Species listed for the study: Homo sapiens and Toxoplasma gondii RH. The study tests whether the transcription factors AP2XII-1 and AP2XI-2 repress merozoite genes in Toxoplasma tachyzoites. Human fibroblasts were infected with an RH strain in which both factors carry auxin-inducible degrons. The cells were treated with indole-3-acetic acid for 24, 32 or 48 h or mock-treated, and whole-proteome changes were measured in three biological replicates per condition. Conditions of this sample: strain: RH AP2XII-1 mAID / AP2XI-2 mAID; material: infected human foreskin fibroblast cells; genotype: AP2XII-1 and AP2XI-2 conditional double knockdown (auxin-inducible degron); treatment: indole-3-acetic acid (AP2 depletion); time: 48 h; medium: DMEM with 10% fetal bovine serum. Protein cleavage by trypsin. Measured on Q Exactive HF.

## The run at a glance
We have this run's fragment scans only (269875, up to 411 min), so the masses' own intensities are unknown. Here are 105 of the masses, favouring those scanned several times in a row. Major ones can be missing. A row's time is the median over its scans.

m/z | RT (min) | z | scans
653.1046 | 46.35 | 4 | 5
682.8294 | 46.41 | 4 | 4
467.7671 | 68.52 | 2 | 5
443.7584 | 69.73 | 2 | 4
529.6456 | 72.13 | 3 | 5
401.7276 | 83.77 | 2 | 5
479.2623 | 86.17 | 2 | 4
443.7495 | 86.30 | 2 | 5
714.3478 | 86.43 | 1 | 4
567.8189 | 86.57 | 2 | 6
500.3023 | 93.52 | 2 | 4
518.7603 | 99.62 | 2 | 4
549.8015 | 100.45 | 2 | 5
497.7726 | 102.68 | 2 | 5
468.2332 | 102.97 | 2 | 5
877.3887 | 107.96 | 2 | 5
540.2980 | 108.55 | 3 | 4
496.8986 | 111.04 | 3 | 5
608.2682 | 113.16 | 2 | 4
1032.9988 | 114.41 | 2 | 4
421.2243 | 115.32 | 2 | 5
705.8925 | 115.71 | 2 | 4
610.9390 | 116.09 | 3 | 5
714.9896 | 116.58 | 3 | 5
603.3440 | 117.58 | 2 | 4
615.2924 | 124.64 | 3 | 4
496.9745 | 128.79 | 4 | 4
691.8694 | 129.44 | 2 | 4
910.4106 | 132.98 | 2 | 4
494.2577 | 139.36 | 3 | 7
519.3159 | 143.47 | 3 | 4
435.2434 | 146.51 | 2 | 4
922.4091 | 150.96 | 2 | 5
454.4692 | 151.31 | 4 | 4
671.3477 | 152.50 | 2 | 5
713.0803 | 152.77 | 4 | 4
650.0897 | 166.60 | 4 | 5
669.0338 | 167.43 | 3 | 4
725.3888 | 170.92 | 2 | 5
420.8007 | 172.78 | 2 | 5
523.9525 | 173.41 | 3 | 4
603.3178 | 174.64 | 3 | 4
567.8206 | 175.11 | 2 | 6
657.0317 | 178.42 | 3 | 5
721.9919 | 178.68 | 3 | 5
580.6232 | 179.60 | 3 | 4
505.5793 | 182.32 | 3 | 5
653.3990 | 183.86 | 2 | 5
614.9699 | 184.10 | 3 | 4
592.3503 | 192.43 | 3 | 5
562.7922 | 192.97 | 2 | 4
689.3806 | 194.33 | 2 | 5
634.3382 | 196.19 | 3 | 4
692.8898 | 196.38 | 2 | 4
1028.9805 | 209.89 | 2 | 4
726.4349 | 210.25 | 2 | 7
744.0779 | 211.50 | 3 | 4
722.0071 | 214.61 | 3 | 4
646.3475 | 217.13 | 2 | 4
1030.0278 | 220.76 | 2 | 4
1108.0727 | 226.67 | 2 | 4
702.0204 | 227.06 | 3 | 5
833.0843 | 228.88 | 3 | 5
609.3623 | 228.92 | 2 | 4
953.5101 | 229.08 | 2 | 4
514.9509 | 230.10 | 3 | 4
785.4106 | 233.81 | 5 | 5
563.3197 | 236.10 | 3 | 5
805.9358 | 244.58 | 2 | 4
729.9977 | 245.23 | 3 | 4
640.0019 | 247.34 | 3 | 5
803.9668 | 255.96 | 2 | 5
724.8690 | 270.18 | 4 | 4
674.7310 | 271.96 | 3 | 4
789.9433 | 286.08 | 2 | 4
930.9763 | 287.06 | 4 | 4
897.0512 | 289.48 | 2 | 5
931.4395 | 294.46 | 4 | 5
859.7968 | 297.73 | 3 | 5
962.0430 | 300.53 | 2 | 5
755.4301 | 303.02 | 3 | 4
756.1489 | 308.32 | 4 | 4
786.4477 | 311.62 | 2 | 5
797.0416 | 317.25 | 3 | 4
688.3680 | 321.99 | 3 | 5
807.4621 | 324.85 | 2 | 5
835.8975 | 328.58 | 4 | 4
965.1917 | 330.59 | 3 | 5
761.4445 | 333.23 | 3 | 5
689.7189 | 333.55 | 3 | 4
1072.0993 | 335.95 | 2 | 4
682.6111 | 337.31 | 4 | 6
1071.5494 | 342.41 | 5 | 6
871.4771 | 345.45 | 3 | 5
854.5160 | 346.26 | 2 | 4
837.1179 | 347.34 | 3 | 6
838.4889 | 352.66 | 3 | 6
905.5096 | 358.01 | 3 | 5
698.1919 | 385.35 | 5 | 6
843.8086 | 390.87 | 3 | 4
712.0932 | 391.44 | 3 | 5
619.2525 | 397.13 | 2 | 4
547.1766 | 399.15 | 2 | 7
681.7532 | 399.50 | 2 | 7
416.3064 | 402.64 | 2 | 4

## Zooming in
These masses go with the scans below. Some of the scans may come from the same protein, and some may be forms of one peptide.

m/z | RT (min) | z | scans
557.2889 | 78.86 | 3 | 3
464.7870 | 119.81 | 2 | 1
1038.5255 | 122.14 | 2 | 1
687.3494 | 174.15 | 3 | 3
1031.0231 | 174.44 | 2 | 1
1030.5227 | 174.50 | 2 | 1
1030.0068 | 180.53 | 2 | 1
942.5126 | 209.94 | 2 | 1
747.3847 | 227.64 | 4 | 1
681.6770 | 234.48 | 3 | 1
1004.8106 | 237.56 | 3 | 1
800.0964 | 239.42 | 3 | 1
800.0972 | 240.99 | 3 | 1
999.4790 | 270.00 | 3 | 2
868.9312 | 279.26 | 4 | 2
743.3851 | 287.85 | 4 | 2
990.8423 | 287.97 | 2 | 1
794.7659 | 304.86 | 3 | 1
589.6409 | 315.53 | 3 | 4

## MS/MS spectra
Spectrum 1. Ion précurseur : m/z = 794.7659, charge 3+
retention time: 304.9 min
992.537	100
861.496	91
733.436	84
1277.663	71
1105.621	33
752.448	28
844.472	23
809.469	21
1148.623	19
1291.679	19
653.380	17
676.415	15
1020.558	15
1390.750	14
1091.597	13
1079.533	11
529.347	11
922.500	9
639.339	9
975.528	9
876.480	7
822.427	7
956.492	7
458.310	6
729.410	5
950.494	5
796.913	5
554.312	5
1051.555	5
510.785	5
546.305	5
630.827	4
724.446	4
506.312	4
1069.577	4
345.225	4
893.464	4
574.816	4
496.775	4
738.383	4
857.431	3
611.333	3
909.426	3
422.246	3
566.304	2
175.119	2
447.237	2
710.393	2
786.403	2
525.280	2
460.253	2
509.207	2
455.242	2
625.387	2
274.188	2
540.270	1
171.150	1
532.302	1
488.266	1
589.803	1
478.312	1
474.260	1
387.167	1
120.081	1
Rank 1: VVGIHFVGPNAGELMQGFALAVR (0.99)
From: Thioredoxin reductase (BN1205_093780, B6KA42, Toxoplasma gondii)
Ion assignments: 120.081 (Imm-F), 171.150 (a2), 175.119 (y1), 274.188 (y2), 345.225 (y3), 455.242 (int GIHF), 458.310 (y4), 478.312 (a5), 496.775 (y9++), 506.312 (b5), 510.785 (b10++), 529.347 (y5), 546.305 (b11++), 566.304 (b12-NH3++), 574.816 (b12++), 625.387 (a6), 630.827 (b13-NH3++), 639.339 (b13++), 653.380 (b6), 676.415 (y6), 733.436 (y7), 752.448 (b7), 809.469 (b8), 844.472 (y8-NH3), 861.496 (y8), 992.537 (y9), 1020.558 (b10), 1091.597 (b11), 1105.621 (y10), 1148.623 (b12), 1277.663 (b13), 1291.679 (y12), 1390.750 (b14)

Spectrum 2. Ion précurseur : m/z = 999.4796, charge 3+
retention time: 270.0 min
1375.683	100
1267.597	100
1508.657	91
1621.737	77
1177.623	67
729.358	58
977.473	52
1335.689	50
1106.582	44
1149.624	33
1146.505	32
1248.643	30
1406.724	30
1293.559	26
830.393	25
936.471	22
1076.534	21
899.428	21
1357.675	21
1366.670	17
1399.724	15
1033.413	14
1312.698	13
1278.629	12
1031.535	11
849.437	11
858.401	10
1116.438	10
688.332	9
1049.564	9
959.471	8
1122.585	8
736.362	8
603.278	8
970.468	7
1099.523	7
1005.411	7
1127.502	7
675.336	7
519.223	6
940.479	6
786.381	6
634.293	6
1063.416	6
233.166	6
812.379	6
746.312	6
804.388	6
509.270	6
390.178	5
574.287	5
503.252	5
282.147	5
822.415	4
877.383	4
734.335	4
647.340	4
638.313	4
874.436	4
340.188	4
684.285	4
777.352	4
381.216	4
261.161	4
Rank 1: LFANSTEHMDFTNIPTTVFTPIEYAH (0.90)
From: Thioredoxin reductase (BN1205_093780, B6KA42, Toxoplasma gondii)
Ion assignments: 233.166 (a2), 261.161 (b2), 340.188 (int PIE), 390.178 (y3), 503.252 (int PIEY), 519.223 (y4), 574.287 (int PIEYA), 647.340 (int PTTVFT), 729.358 (y6), 746.312 (b13-NH3++), 812.379 (y7-H2O), 830.393 (y7), 959.471 (y8-H2O), 977.473 (y8), 1076.534 (y9), 1146.505 (b10), 1267.597 (y22-NH3++), 1278.629 (y11), 1293.559 (b11), 1357.675 (y12-H2O), 1375.683 (y12), 1508.657 (b13), 1621.737 (b14)

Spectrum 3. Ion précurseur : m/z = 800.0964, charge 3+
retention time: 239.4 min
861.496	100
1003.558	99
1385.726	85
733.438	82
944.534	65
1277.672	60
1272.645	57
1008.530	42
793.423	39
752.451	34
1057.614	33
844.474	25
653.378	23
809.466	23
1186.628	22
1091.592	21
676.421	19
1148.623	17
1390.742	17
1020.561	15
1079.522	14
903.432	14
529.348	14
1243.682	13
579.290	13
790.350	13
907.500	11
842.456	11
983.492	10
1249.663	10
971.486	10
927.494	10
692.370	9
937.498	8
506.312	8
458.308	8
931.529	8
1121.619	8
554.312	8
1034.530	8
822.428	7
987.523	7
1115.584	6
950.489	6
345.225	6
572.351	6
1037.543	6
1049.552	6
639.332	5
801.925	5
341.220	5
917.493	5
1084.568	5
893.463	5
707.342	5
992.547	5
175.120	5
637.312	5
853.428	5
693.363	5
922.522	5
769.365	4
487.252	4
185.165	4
Compared with scan 1, the neutral mass is about 15.99 Da heavier. Shared peaks include scan 1's b14, y1, y3, y4, y5, y6, y7 and y8. Moved by the same mass: that scan's y9 to 1008.530, y10 to 1121.619.
Rank 1: VVGIHFVGPNAGELM[Oxidation]QGFALAVR (0.99)
From: Thioredoxin reductase (BN1205_093780, B6KA42, Toxoplasma gondii)
Ion assignments: 175.120 (y1), 345.225 (y3), 458.308 (y4), 506.312 (b5), 529.348 (y5), 639.332 (b13++), 653.378 (b6), 676.421 (y6), 733.438 (y7), 752.451 (b7), 809.466 (b8), 844.474 (y8-NH3), 853.428 (b17-NH3++), 861.496 (y8), 944.534 (y9-CH4SO), 1008.530 (y9), 1020.561 (b10), 1057.614 (y10-CH4SO), 1091.592 (b11), 1121.619 (y10), 1148.623 (b12), 1243.682 (y12-CH4SO), 1277.672 (b13), 1390.742 (b14)

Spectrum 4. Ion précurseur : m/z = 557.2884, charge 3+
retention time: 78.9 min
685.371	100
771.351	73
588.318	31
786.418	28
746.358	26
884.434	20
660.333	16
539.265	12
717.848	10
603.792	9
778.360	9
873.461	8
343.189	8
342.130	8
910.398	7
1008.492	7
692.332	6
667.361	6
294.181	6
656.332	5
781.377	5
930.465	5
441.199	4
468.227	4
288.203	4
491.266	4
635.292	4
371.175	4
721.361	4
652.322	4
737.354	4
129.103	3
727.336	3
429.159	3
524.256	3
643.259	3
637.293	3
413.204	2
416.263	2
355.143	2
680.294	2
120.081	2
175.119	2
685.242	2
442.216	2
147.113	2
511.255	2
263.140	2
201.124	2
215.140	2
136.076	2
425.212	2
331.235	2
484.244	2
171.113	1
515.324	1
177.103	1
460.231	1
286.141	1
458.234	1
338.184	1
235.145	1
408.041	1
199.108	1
Rank 1: KSPEDVDITPPC[Carbamidomethyl]LAK (0.99)
From: Thioredoxin reductase (BN1205_093780, B6KA42, Toxoplasma gondii)
Ion assignments: 129.103 (y1-H2O), 147.113 (y1), 199.108 (b2-NH3), 201.124 (y2-NH3), 215.140 (int IT), 331.235 (y3), 342.130 (int PED), 343.189 (y6++), 355.143 (int PPC[Carbamidomethyl]), 371.175 (int PC[Carbamidomethyl]L), 429.159 (int SPED), 441.199 (int PEDV), 442.216 (int PC[Carbamidomethyl]LA), 468.227 (int PPC[Carbamidomethyl]L), 484.244 (b9-H2O++), 491.266 (y4), 539.265 (int PPC[Carbamidomethyl]LA), 588.318 (y5), 656.332 (b6), 685.371 (y6), 717.848 (b13-H2O++), 771.351 (b7), 786.418 (y7), 884.434 (b8)

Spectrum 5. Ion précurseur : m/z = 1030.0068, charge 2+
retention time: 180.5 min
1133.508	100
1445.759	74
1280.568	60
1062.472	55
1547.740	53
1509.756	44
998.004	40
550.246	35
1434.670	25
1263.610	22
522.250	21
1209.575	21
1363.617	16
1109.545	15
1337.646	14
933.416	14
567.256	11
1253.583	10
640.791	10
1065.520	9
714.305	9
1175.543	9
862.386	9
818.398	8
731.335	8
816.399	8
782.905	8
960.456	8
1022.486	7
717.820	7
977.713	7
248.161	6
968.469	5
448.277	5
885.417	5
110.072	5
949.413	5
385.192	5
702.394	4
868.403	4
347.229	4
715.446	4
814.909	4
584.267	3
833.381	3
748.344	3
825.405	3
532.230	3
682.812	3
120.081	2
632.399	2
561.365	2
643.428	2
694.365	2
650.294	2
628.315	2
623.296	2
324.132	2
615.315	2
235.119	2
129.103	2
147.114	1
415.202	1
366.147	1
Rank 1: C[Pyro-carbamidomethyl]VGIHPTNAEAFM[Oxidation]ALTVTK (0.70)
From: Thioredoxin reductase (BN1205_093780, B6KA42, Toxoplasma gondii), if the peptide is right
Ion assignments: 110.072 (Imm-H), 120.081 (Imm-F), 129.103 (y1-H2O), 147.114 (y1), 235.119 (int HP), 248.161 (y2), 347.229 (y3), 366.147 (int AFM[Oxidation]), 448.277 (y4), 522.250 (a5), 532.230 (b5-H2O), 550.246 (b5), 561.365 (y5), 567.256 (b11++), 584.267 (int PTNAEA), 632.399 (y6), 640.791 (b12++), 714.305 (b13++), 748.344 (b7), 814.909 (y15-H2O++), 862.386 (b8), 933.416 (b9), 998.004 (parent-CH4SO++), 1062.472 (b10), 1109.545 (y10-NH3), 1133.508 (b11), 1280.568 (b12), 1363.617 (b13-CH4SO), 1445.759 (y14-CH4SO), 1509.756 (y14), 1547.740 (b15-CH4SO)

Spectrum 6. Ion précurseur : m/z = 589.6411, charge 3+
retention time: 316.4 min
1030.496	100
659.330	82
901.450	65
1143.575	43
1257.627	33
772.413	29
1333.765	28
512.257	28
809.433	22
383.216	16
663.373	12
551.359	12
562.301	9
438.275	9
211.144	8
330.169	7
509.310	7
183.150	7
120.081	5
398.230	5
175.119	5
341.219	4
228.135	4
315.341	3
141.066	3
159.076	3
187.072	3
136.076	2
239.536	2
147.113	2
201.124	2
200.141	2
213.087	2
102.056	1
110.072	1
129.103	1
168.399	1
Rank 1: ADPLLNLEELFEAHR (0.99)
From: Phosphoglycerate mutase family protein (TGRH88_000530, A0A7J6KGL8, Toxoplasma gondii)
Ion assignments: 102.056 (Imm-E), 110.072 (Imm-H), 120.081 (Imm-F), 159.076 (a2), 175.119 (y1), 183.150 (int PL-CO), 187.072 (b2), 200.141 (int LN-CO), 211.144 (int PL), 213.087 (int DP), 228.135 (int LN), 330.169 (y5++), 341.219 (int LLN), 383.216 (y3), 438.275 (int PLLN), 512.257 (y4), 551.359 (int PLLNL), 659.330 (y5), 772.413 (y6), 901.450 (y7), 1030.496 (y8), 1143.575 (y9), 1257.627 (y10)

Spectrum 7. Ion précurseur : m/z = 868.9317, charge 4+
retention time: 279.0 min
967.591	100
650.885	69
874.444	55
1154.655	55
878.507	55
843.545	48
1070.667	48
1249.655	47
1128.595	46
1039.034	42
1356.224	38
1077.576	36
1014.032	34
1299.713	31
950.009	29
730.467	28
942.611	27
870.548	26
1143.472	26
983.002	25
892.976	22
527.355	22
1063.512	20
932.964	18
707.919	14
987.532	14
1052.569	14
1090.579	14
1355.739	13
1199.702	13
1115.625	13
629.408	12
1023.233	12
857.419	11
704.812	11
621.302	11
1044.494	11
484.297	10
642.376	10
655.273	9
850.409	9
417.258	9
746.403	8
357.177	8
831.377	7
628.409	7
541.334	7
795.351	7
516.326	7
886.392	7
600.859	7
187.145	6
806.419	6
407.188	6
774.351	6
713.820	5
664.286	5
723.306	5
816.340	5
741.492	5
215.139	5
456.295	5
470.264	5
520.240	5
Rank 1: IVC[Carbamidomethyl]DGDSHTSAPSVYAIGDAVENFPELTPVAIK (0.90)
From: Thioredoxin reductase (BN1205_093780, B6KA42, Toxoplasma gondii)
Ion assignments: 484.297 (y9++), 527.355 (y5), 628.409 (y6), 655.273 (b13-H2O++), 664.286 (b13++), 704.812 (b14-H2O++), 713.820 (b14++), 741.492 (y7), 795.351 (b15++), 967.591 (y9), 1143.472 (b11)

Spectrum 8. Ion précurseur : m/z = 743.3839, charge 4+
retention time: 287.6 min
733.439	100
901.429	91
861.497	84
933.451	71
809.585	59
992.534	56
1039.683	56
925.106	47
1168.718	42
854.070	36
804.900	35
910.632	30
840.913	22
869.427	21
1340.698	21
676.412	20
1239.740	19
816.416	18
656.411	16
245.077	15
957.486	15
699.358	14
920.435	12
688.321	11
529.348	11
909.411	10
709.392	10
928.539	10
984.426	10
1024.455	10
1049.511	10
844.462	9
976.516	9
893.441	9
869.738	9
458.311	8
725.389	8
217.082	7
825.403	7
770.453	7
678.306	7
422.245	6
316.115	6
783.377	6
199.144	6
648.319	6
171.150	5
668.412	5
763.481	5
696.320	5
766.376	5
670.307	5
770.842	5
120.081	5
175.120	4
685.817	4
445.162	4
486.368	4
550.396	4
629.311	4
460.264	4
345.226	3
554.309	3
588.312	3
Against scan 1, this peptide measures about 588.23 Da heavier. The peaks in common include that scan's y1, y3, y4, y5, y6, y7, y8 and y9. Shifted by that mass, divided by the ion's charge: scan 1's b7 to 1340.698 (b12 here), b10++ to 804.900 (b15++ here), b13++ to 933.451 (b18++ here).
Rank 1: SEDEKVVGIHFVGPNAGELMQGFALAVR (0.99)
From: Thioredoxin reductase (BN1205_093780, B6KA42, Toxoplasma gondii)
Ion assignments: 120.081 (Imm-F), 171.150 (int VV-CO), 175.120 (y1), 199.144 (int VV), 217.082 (b2), 245.077 (int ED), 345.226 (y3), 458.311 (y4), 529.348 (y5), 670.307 (b6-H2O), 676.412 (y6), 688.321 (b6), 699.358 (b13++), 733.439 (y7), 804.900 (b15++), 844.462 (y8-NH3), 861.497 (y8), 933.451 (b18++), 957.486 (b9), 992.534 (y9), 1340.698 (b12)

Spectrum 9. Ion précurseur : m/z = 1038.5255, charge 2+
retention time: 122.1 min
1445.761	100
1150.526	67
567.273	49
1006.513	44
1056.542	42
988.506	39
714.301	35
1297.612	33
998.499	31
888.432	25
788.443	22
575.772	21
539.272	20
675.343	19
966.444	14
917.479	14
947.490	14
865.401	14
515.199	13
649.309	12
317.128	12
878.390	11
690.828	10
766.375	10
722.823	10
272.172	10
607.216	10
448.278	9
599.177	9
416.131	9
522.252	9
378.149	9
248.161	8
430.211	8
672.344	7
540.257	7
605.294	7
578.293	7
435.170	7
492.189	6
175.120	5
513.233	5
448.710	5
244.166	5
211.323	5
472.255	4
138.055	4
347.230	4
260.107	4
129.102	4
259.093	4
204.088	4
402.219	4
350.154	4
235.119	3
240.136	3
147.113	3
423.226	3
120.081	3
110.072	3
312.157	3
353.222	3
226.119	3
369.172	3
Rank 1: C[Carbamidomethyl]VGIHPTNAEAFM[Oxidation]ALTVTK (0.90)
From: Thioredoxin reductase (BN1205_093780, B6KA42, Toxoplasma gondii)
Ion assignments: 110.072 (Imm-H), 120.081 (Imm-F), 129.102 (y1-H2O), 147.113 (y1), 248.161 (y2), 260.107 (b2), 317.128 (b3), 347.230 (y3), 402.219 (a4), 430.211 (b4), 448.278 (y4), 513.233 (int PTNAE), 540.257 (b10++), 567.273 (b5), 575.772 (b11++), 649.309 (b12++), 722.823 (b13++), 865.401 (b16++), 1006.513 (parent-CH4SO++), 1150.526 (b11), 1297.612 (b12), 1445.761 (y14-CH4SO)

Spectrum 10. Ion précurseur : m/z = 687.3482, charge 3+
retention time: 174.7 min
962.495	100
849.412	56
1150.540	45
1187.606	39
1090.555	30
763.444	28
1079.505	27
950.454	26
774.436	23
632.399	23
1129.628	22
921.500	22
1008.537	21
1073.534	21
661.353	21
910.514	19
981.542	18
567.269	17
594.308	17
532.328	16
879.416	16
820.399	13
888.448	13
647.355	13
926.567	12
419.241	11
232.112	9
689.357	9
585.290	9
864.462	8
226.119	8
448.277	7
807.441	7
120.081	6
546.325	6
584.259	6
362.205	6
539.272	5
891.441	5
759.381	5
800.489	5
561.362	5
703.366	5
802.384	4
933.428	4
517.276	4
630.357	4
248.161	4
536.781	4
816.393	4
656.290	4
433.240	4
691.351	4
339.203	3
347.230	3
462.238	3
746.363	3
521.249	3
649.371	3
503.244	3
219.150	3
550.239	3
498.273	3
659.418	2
Compared with scan 9, this peptide measures about 16.01 Da lighter. Shared peaks include that scan's b5, b11, y2, y3 and y4.
Rank 1: C[Carbamidomethyl]VGIHPTNAEAFMALTVTK (0.99)
From: Thioredoxin reductase (BN1205_093780, B6KA42, Toxoplasma gondii)
Ion assignments: 120.081 (Imm-F), 232.112 (a2), 248.161 (y2), 347.230 (y3), 448.277 (y4), 561.362 (y5), 567.269 (b5), 632.399 (y6), 763.444 (y7), 879.416 (b8), 910.514 (y8), 933.428 (b9-NH3), 950.454 (b9), 981.542 (y9), 1079.505 (b10), 1150.540 (b11)

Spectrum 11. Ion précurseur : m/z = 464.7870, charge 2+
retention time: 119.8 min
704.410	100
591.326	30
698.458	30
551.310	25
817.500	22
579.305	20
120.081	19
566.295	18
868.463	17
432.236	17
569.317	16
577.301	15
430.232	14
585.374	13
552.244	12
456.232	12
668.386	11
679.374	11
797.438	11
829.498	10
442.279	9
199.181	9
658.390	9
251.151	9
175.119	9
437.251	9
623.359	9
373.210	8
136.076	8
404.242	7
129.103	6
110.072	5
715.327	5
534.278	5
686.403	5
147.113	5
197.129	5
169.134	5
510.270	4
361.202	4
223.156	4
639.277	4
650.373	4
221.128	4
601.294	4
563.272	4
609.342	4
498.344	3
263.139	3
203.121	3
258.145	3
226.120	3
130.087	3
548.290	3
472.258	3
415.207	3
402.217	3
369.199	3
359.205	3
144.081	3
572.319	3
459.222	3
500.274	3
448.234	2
Rank 1: VMISPLLR (0.90)
From: Phosphoglycerate mutase family protein (TGRH88_000530, A0A7J6KGL8, Toxoplasma gondii)
Ion assignments: 175.119 (y1), 203.121 (a2), 498.344 (y4), 585.374 (y5), 623.359 (b6-H2O), 698.458 (y6), 829.498 (y7)

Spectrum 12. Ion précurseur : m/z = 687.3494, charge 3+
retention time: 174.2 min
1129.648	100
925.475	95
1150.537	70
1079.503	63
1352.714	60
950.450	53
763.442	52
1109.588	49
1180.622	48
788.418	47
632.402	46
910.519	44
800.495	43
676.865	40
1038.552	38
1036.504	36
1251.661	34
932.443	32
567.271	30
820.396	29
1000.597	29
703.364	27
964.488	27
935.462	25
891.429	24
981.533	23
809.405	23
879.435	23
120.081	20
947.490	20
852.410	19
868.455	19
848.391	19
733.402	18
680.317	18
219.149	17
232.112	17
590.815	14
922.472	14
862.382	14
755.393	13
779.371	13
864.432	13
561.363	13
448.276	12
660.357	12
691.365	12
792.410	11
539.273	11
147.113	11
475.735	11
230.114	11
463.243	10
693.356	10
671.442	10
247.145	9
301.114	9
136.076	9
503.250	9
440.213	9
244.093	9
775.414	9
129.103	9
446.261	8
Same precursor as scan 10. The peaks in common include that scan's b10, b11, y4, y5, y6, y7, y8 and y9.
Rank 1: C[Carbamidomethyl]VGIHPTNAEAFMALTVTK (0.99)
From: Thioredoxin reductase (BN1205_093780, B6KA42, Toxoplasma gondii)
Ion assignments: 120.081 (Imm-F), 129.103 (y1-H2O), 147.113 (y1), 232.112 (a2), 440.213 (b8++), 448.276 (y4), 463.243 (int FMAL), 475.735 (b9++), 561.363 (y5), 567.271 (b5), 632.402 (y6), 763.442 (y7), 848.391 (b16-H2O++), 862.382 (b8-NH3), 910.519 (y8), 932.443 (b9-H2O), 950.450 (b9), 981.533 (y9), 1079.503 (b10), 1150.537 (b11)
Probable second peptide in the scan: ANDQYLTAAALHNLDEAVK [z=3] - 301.114 (b3), 446.261 (y4), 788.418 (y7), 925.475 (y8), 1352.714 (y13)

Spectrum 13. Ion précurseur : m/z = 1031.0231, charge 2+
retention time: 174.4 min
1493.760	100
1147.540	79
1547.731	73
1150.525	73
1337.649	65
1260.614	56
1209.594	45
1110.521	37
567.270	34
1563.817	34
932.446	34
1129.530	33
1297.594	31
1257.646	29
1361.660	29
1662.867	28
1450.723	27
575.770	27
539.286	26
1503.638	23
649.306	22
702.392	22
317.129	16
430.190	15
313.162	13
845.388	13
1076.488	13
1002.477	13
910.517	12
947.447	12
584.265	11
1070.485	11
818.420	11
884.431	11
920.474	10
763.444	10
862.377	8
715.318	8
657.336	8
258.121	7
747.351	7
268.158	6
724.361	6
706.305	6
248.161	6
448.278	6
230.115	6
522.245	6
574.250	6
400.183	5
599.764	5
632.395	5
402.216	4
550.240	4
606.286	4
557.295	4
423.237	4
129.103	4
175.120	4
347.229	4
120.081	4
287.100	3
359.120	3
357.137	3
Rank 1: C[Carbamidomethyl]VGIHPTNAEAFMALTVTK as its M+1 isotope (0.90)
From: Thioredoxin reductase (BN1205_093780, B6KA42, Toxoplasma gondii)
Ion assignments: 120.081 (Imm-F), 129.103 (y1-H2O), 248.161 (y2), 317.129 (b3), 347.229 (y3), 448.278 (y4), 567.270 (b5), 575.770 (b11++), 584.265 (int PTNAEA), 632.395 (y6), 649.306 (b12++), 706.305 (b13-NH3++), 747.351 (b7-H2O), 763.444 (y7), 862.377 (b8-NH3), 910.517 (y8), 932.446 (b9-H2O), 1150.525 (b11), 1297.594 (b12), 1493.760 (y14)

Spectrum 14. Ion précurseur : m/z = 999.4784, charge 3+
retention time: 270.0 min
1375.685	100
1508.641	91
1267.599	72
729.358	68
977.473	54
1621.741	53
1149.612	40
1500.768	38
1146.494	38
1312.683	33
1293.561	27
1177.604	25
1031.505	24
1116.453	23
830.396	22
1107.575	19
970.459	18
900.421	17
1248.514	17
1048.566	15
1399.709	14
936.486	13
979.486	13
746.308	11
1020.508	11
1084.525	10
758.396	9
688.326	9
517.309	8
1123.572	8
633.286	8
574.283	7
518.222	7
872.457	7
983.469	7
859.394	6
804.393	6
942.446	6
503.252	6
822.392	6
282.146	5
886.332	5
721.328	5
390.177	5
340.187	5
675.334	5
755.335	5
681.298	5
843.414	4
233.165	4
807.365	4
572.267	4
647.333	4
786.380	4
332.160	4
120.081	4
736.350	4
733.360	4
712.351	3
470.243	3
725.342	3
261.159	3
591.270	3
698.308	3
The same precursor as scan 2 and at about the same time. The peaks in common include that scan's b11, b13, b14, y3, y6, y7, y8 and y12.
Rank 1: LFANSTEHMDFTNIPTTVFTPIEYAH (0.90)
From: Thioredoxin reductase (BN1205_093780, B6KA42, Toxoplasma gondii)
Ion assignments: 120.081 (Imm-F), 233.165 (a2), 261.159 (b2), 340.187 (int PIE), 390.177 (y3), 503.252 (int PIEY), 574.283 (int PIEYA), 729.358 (y6), 746.308 (b13-NH3++), 830.396 (y7), 843.414 (y15-H2O++), 900.421 (b8), 977.473 (y8), 983.469 (y17++), 1146.494 (b10), 1177.604 (y10), 1267.599 (y22-NH3++), 1293.561 (b11), 1375.685 (y12), 1508.641 (b13), 1621.741 (b14)

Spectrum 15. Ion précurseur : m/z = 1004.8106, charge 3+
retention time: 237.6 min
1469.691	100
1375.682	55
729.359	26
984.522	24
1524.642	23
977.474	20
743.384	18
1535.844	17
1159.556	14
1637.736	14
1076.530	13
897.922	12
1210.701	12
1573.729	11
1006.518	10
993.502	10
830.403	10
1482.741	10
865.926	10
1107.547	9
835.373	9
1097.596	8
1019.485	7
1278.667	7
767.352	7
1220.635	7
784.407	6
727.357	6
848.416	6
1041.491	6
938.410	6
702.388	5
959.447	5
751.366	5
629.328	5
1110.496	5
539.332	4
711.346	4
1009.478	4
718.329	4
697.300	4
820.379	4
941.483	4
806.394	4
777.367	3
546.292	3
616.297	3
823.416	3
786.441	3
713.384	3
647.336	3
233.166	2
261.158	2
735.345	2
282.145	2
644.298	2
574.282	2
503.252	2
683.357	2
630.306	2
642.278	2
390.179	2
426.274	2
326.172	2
Compared with scan 2, this peptide measures about 15.99 Da heavier. The peaks in common include that scan's b2, y3, y6, y7, y8, y9 and y12. Moved by the same mass: that scan's b13 to 1524.642, b14 to 1637.736.
Rank 1: LFANSTEHM[Oxidation]DFTNIPTTVFTPIEYAH (0.90)
From: Thioredoxin reductase (BN1205_093780, B6KA42, Toxoplasma gondii)
Ion assignments: 233.166 (a2), 261.158 (b2), 390.179 (y3), 503.252 (int PIEY), 546.292 (int PTTVF), 616.297 (b6-H2O), 647.336 (int PTTVFT), 697.300 (b12-NH3++), 711.346 (y6-H2O), 729.359 (y6), 830.403 (y7), 959.447 (y8-H2O), 977.474 (y8), 1009.478 (b18-H2O++), 1076.530 (y9), 1159.556 (y10-H2O), 1375.682 (y12), 1524.642 (b13), 1573.729 (b14-CH4SO), 1637.736 (b14)

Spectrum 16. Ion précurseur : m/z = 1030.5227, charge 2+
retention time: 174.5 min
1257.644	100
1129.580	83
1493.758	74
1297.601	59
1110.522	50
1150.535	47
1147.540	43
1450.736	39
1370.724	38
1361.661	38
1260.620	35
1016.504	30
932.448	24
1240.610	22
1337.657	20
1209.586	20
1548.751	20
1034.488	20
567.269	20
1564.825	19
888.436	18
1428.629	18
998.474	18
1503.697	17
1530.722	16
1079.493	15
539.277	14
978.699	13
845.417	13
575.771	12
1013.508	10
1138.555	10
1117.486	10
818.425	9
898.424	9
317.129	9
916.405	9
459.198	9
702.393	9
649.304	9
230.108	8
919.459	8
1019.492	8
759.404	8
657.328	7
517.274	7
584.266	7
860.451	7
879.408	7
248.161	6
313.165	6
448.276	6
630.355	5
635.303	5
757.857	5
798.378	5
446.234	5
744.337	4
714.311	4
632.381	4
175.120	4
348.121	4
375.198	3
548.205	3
Same neutral mass as scan 12, at another charge and at about the same time. Shared peaks include that scan's b5, b10, b11 and y4.
Rank 1: C[Carbamidomethyl]VGIHPTNAEAFMALTVTK (0.99)
From: Thioredoxin reductase (BN1205_093780, B6KA42, Toxoplasma gondii)
Ion assignments: 248.161 (y2), 317.129 (b3), 448.276 (y4), 539.277 (a5), 567.269 (b5), 575.771 (b11++), 584.266 (int PTNAEA), 649.304 (b12++), 798.378 (b15-NH3++), 879.408 (b8), 898.424 (b17-NH3++), 932.448 (b9-H2O), 1079.493 (b10), 1150.535 (b11), 1297.601 (b12), 1428.629 (b13), 1493.758 (y14)

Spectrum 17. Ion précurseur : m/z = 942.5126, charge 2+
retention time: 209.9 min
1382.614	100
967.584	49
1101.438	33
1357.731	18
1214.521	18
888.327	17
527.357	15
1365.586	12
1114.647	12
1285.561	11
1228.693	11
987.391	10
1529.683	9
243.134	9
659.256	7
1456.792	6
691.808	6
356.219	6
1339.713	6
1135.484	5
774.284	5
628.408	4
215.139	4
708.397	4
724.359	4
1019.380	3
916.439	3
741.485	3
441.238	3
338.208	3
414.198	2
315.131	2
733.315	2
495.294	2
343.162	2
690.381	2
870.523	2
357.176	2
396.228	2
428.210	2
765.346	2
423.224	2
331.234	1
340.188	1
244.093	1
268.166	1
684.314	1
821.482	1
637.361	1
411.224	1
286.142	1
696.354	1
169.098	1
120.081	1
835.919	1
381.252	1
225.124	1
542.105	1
Compared with scan 7, this peptide measures about 1588.69 Da lighter. Shared peaks include scan 7's y5, y6, y7 and y9.
Rank 1: AIGDAVENFPELTPVAIK (0.99)
From: Thioredoxin reductase (BN1205_093780, B6KA42, Toxoplasma gondii)
Ion assignments: 120.081 (Imm-F), 244.093 (int GDA), 268.166 (int PVA), 286.142 (int IGD), 331.234 (y3), 340.188 (int PEL), 343.162 (int VEN), 357.176 (b4), 414.198 (int AVEN), 428.210 (b5), 527.357 (y5), 628.408 (y6), 741.485 (y7), 870.523 (y8), 967.584 (y9), 1114.647 (y10), 1228.693 (y11), 1339.713 (y12-H2O), 1357.731 (y12), 1456.792 (y13)

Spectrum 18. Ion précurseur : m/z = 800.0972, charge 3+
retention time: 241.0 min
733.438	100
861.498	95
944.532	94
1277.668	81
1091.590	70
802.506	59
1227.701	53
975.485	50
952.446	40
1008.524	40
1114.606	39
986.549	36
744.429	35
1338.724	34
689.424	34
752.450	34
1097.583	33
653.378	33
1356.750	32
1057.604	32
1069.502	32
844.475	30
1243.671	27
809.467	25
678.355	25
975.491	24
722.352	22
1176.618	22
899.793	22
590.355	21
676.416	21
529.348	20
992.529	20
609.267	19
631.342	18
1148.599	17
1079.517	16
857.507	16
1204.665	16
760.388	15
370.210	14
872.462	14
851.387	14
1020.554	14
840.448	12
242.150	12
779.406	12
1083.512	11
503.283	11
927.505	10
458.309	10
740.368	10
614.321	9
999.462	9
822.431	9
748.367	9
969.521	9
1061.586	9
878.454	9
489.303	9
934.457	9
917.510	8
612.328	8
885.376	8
Same precursor as scan 3, but 2 min later. Shared peaks include scan 3's b11, b13, y4, y5, y6, y7, y8 and y9.
Rank 1: VVGIHFVGPNAGELM[Oxidation]QGFALAVR (0.99)
From: Thioredoxin reductase (BN1205_093780, B6KA42, Toxoplasma gondii)
Ion assignments: 458.309 (y4), 529.348 (y5), 653.378 (b6), 676.416 (y6), 733.438 (y7), 752.450 (b7), 760.388 (b15-H2O++), 809.467 (b8), 844.475 (y8-NH3), 861.498 (y8), 944.532 (y9-CH4SO), 1008.524 (y9), 1020.554 (b10), 1091.590 (b11), 1277.668 (b13)

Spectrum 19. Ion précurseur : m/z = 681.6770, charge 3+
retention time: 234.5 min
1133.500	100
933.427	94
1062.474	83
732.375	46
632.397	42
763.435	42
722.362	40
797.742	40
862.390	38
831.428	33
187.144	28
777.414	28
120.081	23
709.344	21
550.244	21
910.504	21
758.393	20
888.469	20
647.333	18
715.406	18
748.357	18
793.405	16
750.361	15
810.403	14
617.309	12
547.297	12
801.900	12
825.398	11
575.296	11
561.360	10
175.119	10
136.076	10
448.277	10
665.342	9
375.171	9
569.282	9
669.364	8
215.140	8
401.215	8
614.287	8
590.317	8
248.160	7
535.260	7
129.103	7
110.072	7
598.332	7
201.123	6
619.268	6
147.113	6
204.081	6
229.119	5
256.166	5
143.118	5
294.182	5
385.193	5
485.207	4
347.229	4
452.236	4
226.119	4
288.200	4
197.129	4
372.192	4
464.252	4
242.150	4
Relative to scan 10, the neutral mass is about 17.01 Da lighter. The peaks in common include scan 10's y2, y3, y4, y5, y6, y7 and y8. Shifted by that mass: that scan's b5 to 550.244, b8 to 862.390, b9 to 933.427, b10 to 1062.474, b11 to 1133.500.
Rank 1: C[Pyro-carbamidomethyl]VGIHPTNAEAFMALTVTK (0.70)
From: Thioredoxin reductase (BN1205_093780, B6KA42, Toxoplasma gondii), if the peptide is right
Ion assignments: 110.072 (Imm-H), 120.081 (Imm-F), 129.103 (y1-H2O), 147.113 (y1), 187.144 (int LT-CO), 197.129 (int LT-H2O), 201.123 (int TV), 215.140 (int LT), 248.160 (y2), 347.229 (y3), 448.277 (y4), 550.244 (b5), 561.360 (y5), 632.397 (y6), 748.357 (b7), 763.435 (y7), 862.390 (b8), 910.504 (y8), 933.427 (b9), 1062.474 (b10), 1133.500 (b11)

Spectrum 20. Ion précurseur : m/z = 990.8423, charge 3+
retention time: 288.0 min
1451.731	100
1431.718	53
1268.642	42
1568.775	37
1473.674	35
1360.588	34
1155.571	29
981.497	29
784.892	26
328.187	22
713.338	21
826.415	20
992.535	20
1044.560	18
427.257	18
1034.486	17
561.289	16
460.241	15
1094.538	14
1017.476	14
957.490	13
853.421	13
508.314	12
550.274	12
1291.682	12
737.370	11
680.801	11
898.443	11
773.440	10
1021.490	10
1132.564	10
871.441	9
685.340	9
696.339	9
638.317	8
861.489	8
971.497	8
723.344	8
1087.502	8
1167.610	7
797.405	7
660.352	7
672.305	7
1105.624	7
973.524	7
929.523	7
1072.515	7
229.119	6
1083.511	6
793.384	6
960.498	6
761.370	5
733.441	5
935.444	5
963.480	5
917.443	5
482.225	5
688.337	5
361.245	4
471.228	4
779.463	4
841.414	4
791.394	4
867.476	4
The same neutral mass as scan 8, in a different charge state and at about the same time. Shared peaks include that scan's b9, y7, y8 and y9.
Rank 1: SEDEKVVGIHFVGPNAGELMQGFALAVR (0.90)
From: Thioredoxin reductase (BN1205_093780, B6KA42, Toxoplasma gondii)
Ion assignments: 733.441 (y7), 861.489 (y8), 957.490 (b9), 981.497 (b19-NH3++), 992.535 (y9), 1094.538 (b10), 1105.624 (y10), 1291.682 (y12)

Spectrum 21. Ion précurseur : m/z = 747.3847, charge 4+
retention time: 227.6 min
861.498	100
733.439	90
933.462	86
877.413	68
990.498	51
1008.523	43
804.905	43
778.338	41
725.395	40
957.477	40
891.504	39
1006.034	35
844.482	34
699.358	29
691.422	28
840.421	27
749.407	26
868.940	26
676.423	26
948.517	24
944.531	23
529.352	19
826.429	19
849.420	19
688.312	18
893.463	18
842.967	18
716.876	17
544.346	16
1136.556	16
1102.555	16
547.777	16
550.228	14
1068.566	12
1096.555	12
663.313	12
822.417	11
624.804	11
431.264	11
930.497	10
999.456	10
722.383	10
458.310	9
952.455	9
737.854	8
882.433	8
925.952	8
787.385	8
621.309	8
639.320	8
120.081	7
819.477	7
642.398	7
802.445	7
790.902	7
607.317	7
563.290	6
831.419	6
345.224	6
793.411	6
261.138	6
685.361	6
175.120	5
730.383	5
Compared with scan 8, this peptide measures about 16.00 Da heavier. The peaks in common include that scan's b18++, y1, y3, y4, y5, y6, y7 and y8. Moved by the same mass: scan 8's y9 to 1008.523.
Rank 1: SEDEKVVGIHFVGPNAGELM[Oxidation]QGFALAVR (0.99)
From: Thioredoxin reductase (BN1205_093780, B6KA42, Toxoplasma gondii)
Ion assignments: 120.081 (Imm-F), 175.120 (y1), 345.224 (y3), 458.310 (y4), 529.352 (y5), 547.777 (b10++), 621.309 (b11++), 676.423 (y6), 688.312 (b6), 699.358 (b13++), 733.439 (y7), 787.385 (b7), 804.905 (b15++), 831.419 (b16-H2O++), 840.421 (b16++), 844.482 (y8-NH3), 861.498 (y8), 868.940 (b17++), 933.462 (b18++), 944.531 (y9-CH4SO), 957.477 (b9), 1008.523 (y9)

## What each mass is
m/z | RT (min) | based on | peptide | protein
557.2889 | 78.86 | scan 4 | KSPEDVDITPPC[Carbamidomethyl]LAK | Thioredoxin reductase (B6KA42)
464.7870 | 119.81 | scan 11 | VMISPLLR | Phosphoglycerate mutase family protein (A0A7J6KGL8)
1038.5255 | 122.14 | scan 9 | C[Carbamidomethyl]VGIHPTNAEAFM[Oxidation]ALTVTK | Thioredoxin reductase (B6KA42)
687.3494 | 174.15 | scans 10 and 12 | C[Carbamidomethyl]VGIHPTNAEAFMALTVTK | Thioredoxin reductase (B6KA42)
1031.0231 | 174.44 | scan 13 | C[Carbamidomethyl]VGIHPTNAEAFMALTVTK as its M+1 isotope | Thioredoxin reductase (B6KA42)
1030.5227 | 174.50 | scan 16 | C[Carbamidomethyl]VGIHPTNAEAFMALTVTK | Thioredoxin reductase (B6KA42)
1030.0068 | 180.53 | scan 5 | C[Pyro-carbamidomethyl]VGIHPTNAEAFM[Oxidation]ALTVTK (uncertain) | Thioredoxin reductase (B6KA42), if the peptide is right
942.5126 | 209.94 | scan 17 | AIGDAVENFPELTPVAIK | Thioredoxin reductase (B6KA42)
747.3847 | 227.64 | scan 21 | SEDEKVVGIHFVGPNAGELM[Oxidation]QGFALAVR | Thioredoxin reductase (B6KA42)
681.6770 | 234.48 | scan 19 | C[Pyro-carbamidomethyl]VGIHPTNAEAFMALTVTK (uncertain) | Thioredoxin reductase (B6KA42), if the peptide is right
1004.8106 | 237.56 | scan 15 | LFANSTEHM[Oxidation]DFTNIPTTVFTPIEYAH | Thioredoxin reductase (B6KA42)
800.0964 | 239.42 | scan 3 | VVGIHFVGPNAGELM[Oxidation]QGFALAVR | Thioredoxin reductase (B6KA42)
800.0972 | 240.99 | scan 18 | VVGIHFVGPNAGELM[Oxidation]QGFALAVR | Thioredoxin reductase (B6KA42)
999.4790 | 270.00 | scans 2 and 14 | LFANSTEHMDFTNIPTTVFTPIEYAH | Thioredoxin reductase (B6KA42)
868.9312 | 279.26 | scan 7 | IVC[Carbamidomethyl]DGDSHTSAPSVYAIGDAVENFPELTPVAIK | Thioredoxin reductase (B6KA42)
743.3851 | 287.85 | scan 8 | SEDEKVVGIHFVGPNAGELMQGFALAVR | Thioredoxin reductase (B6KA42)
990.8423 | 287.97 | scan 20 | SEDEKVVGIHFVGPNAGELMQGFALAVR | Thioredoxin reductase (B6KA42)
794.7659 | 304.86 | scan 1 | VVGIHFVGPNAGELMQGFALAVR | Thioredoxin reductase (B6KA42)
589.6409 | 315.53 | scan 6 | ADPLLNLEELFEAHR | Phosphoglycerate mutase family protein (A0A7J6KGL8)

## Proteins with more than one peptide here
- Scans 1, 2, 3, 4, 7, 8, 9, 10, 12, 13, 14, 15, 16, 17, 18, 20 and 21: 7 peptides of Thioredoxin reductase (BN1205_093780, B6KA42, Toxoplasma gondii). These scans cover residues 460-492, 501-526, 568-582, 588-615 and 626-644 of its 662 residues. Scans 5 and 19 may belong here too.
- Scans 6 and 11: 2 peptides of Phosphoglycerate mutase family protein (TGRH88_000530, A0A7J6KGL8, Toxoplasma gondii). These scans cover residues 59-73 and 210-217 of its 450 residues.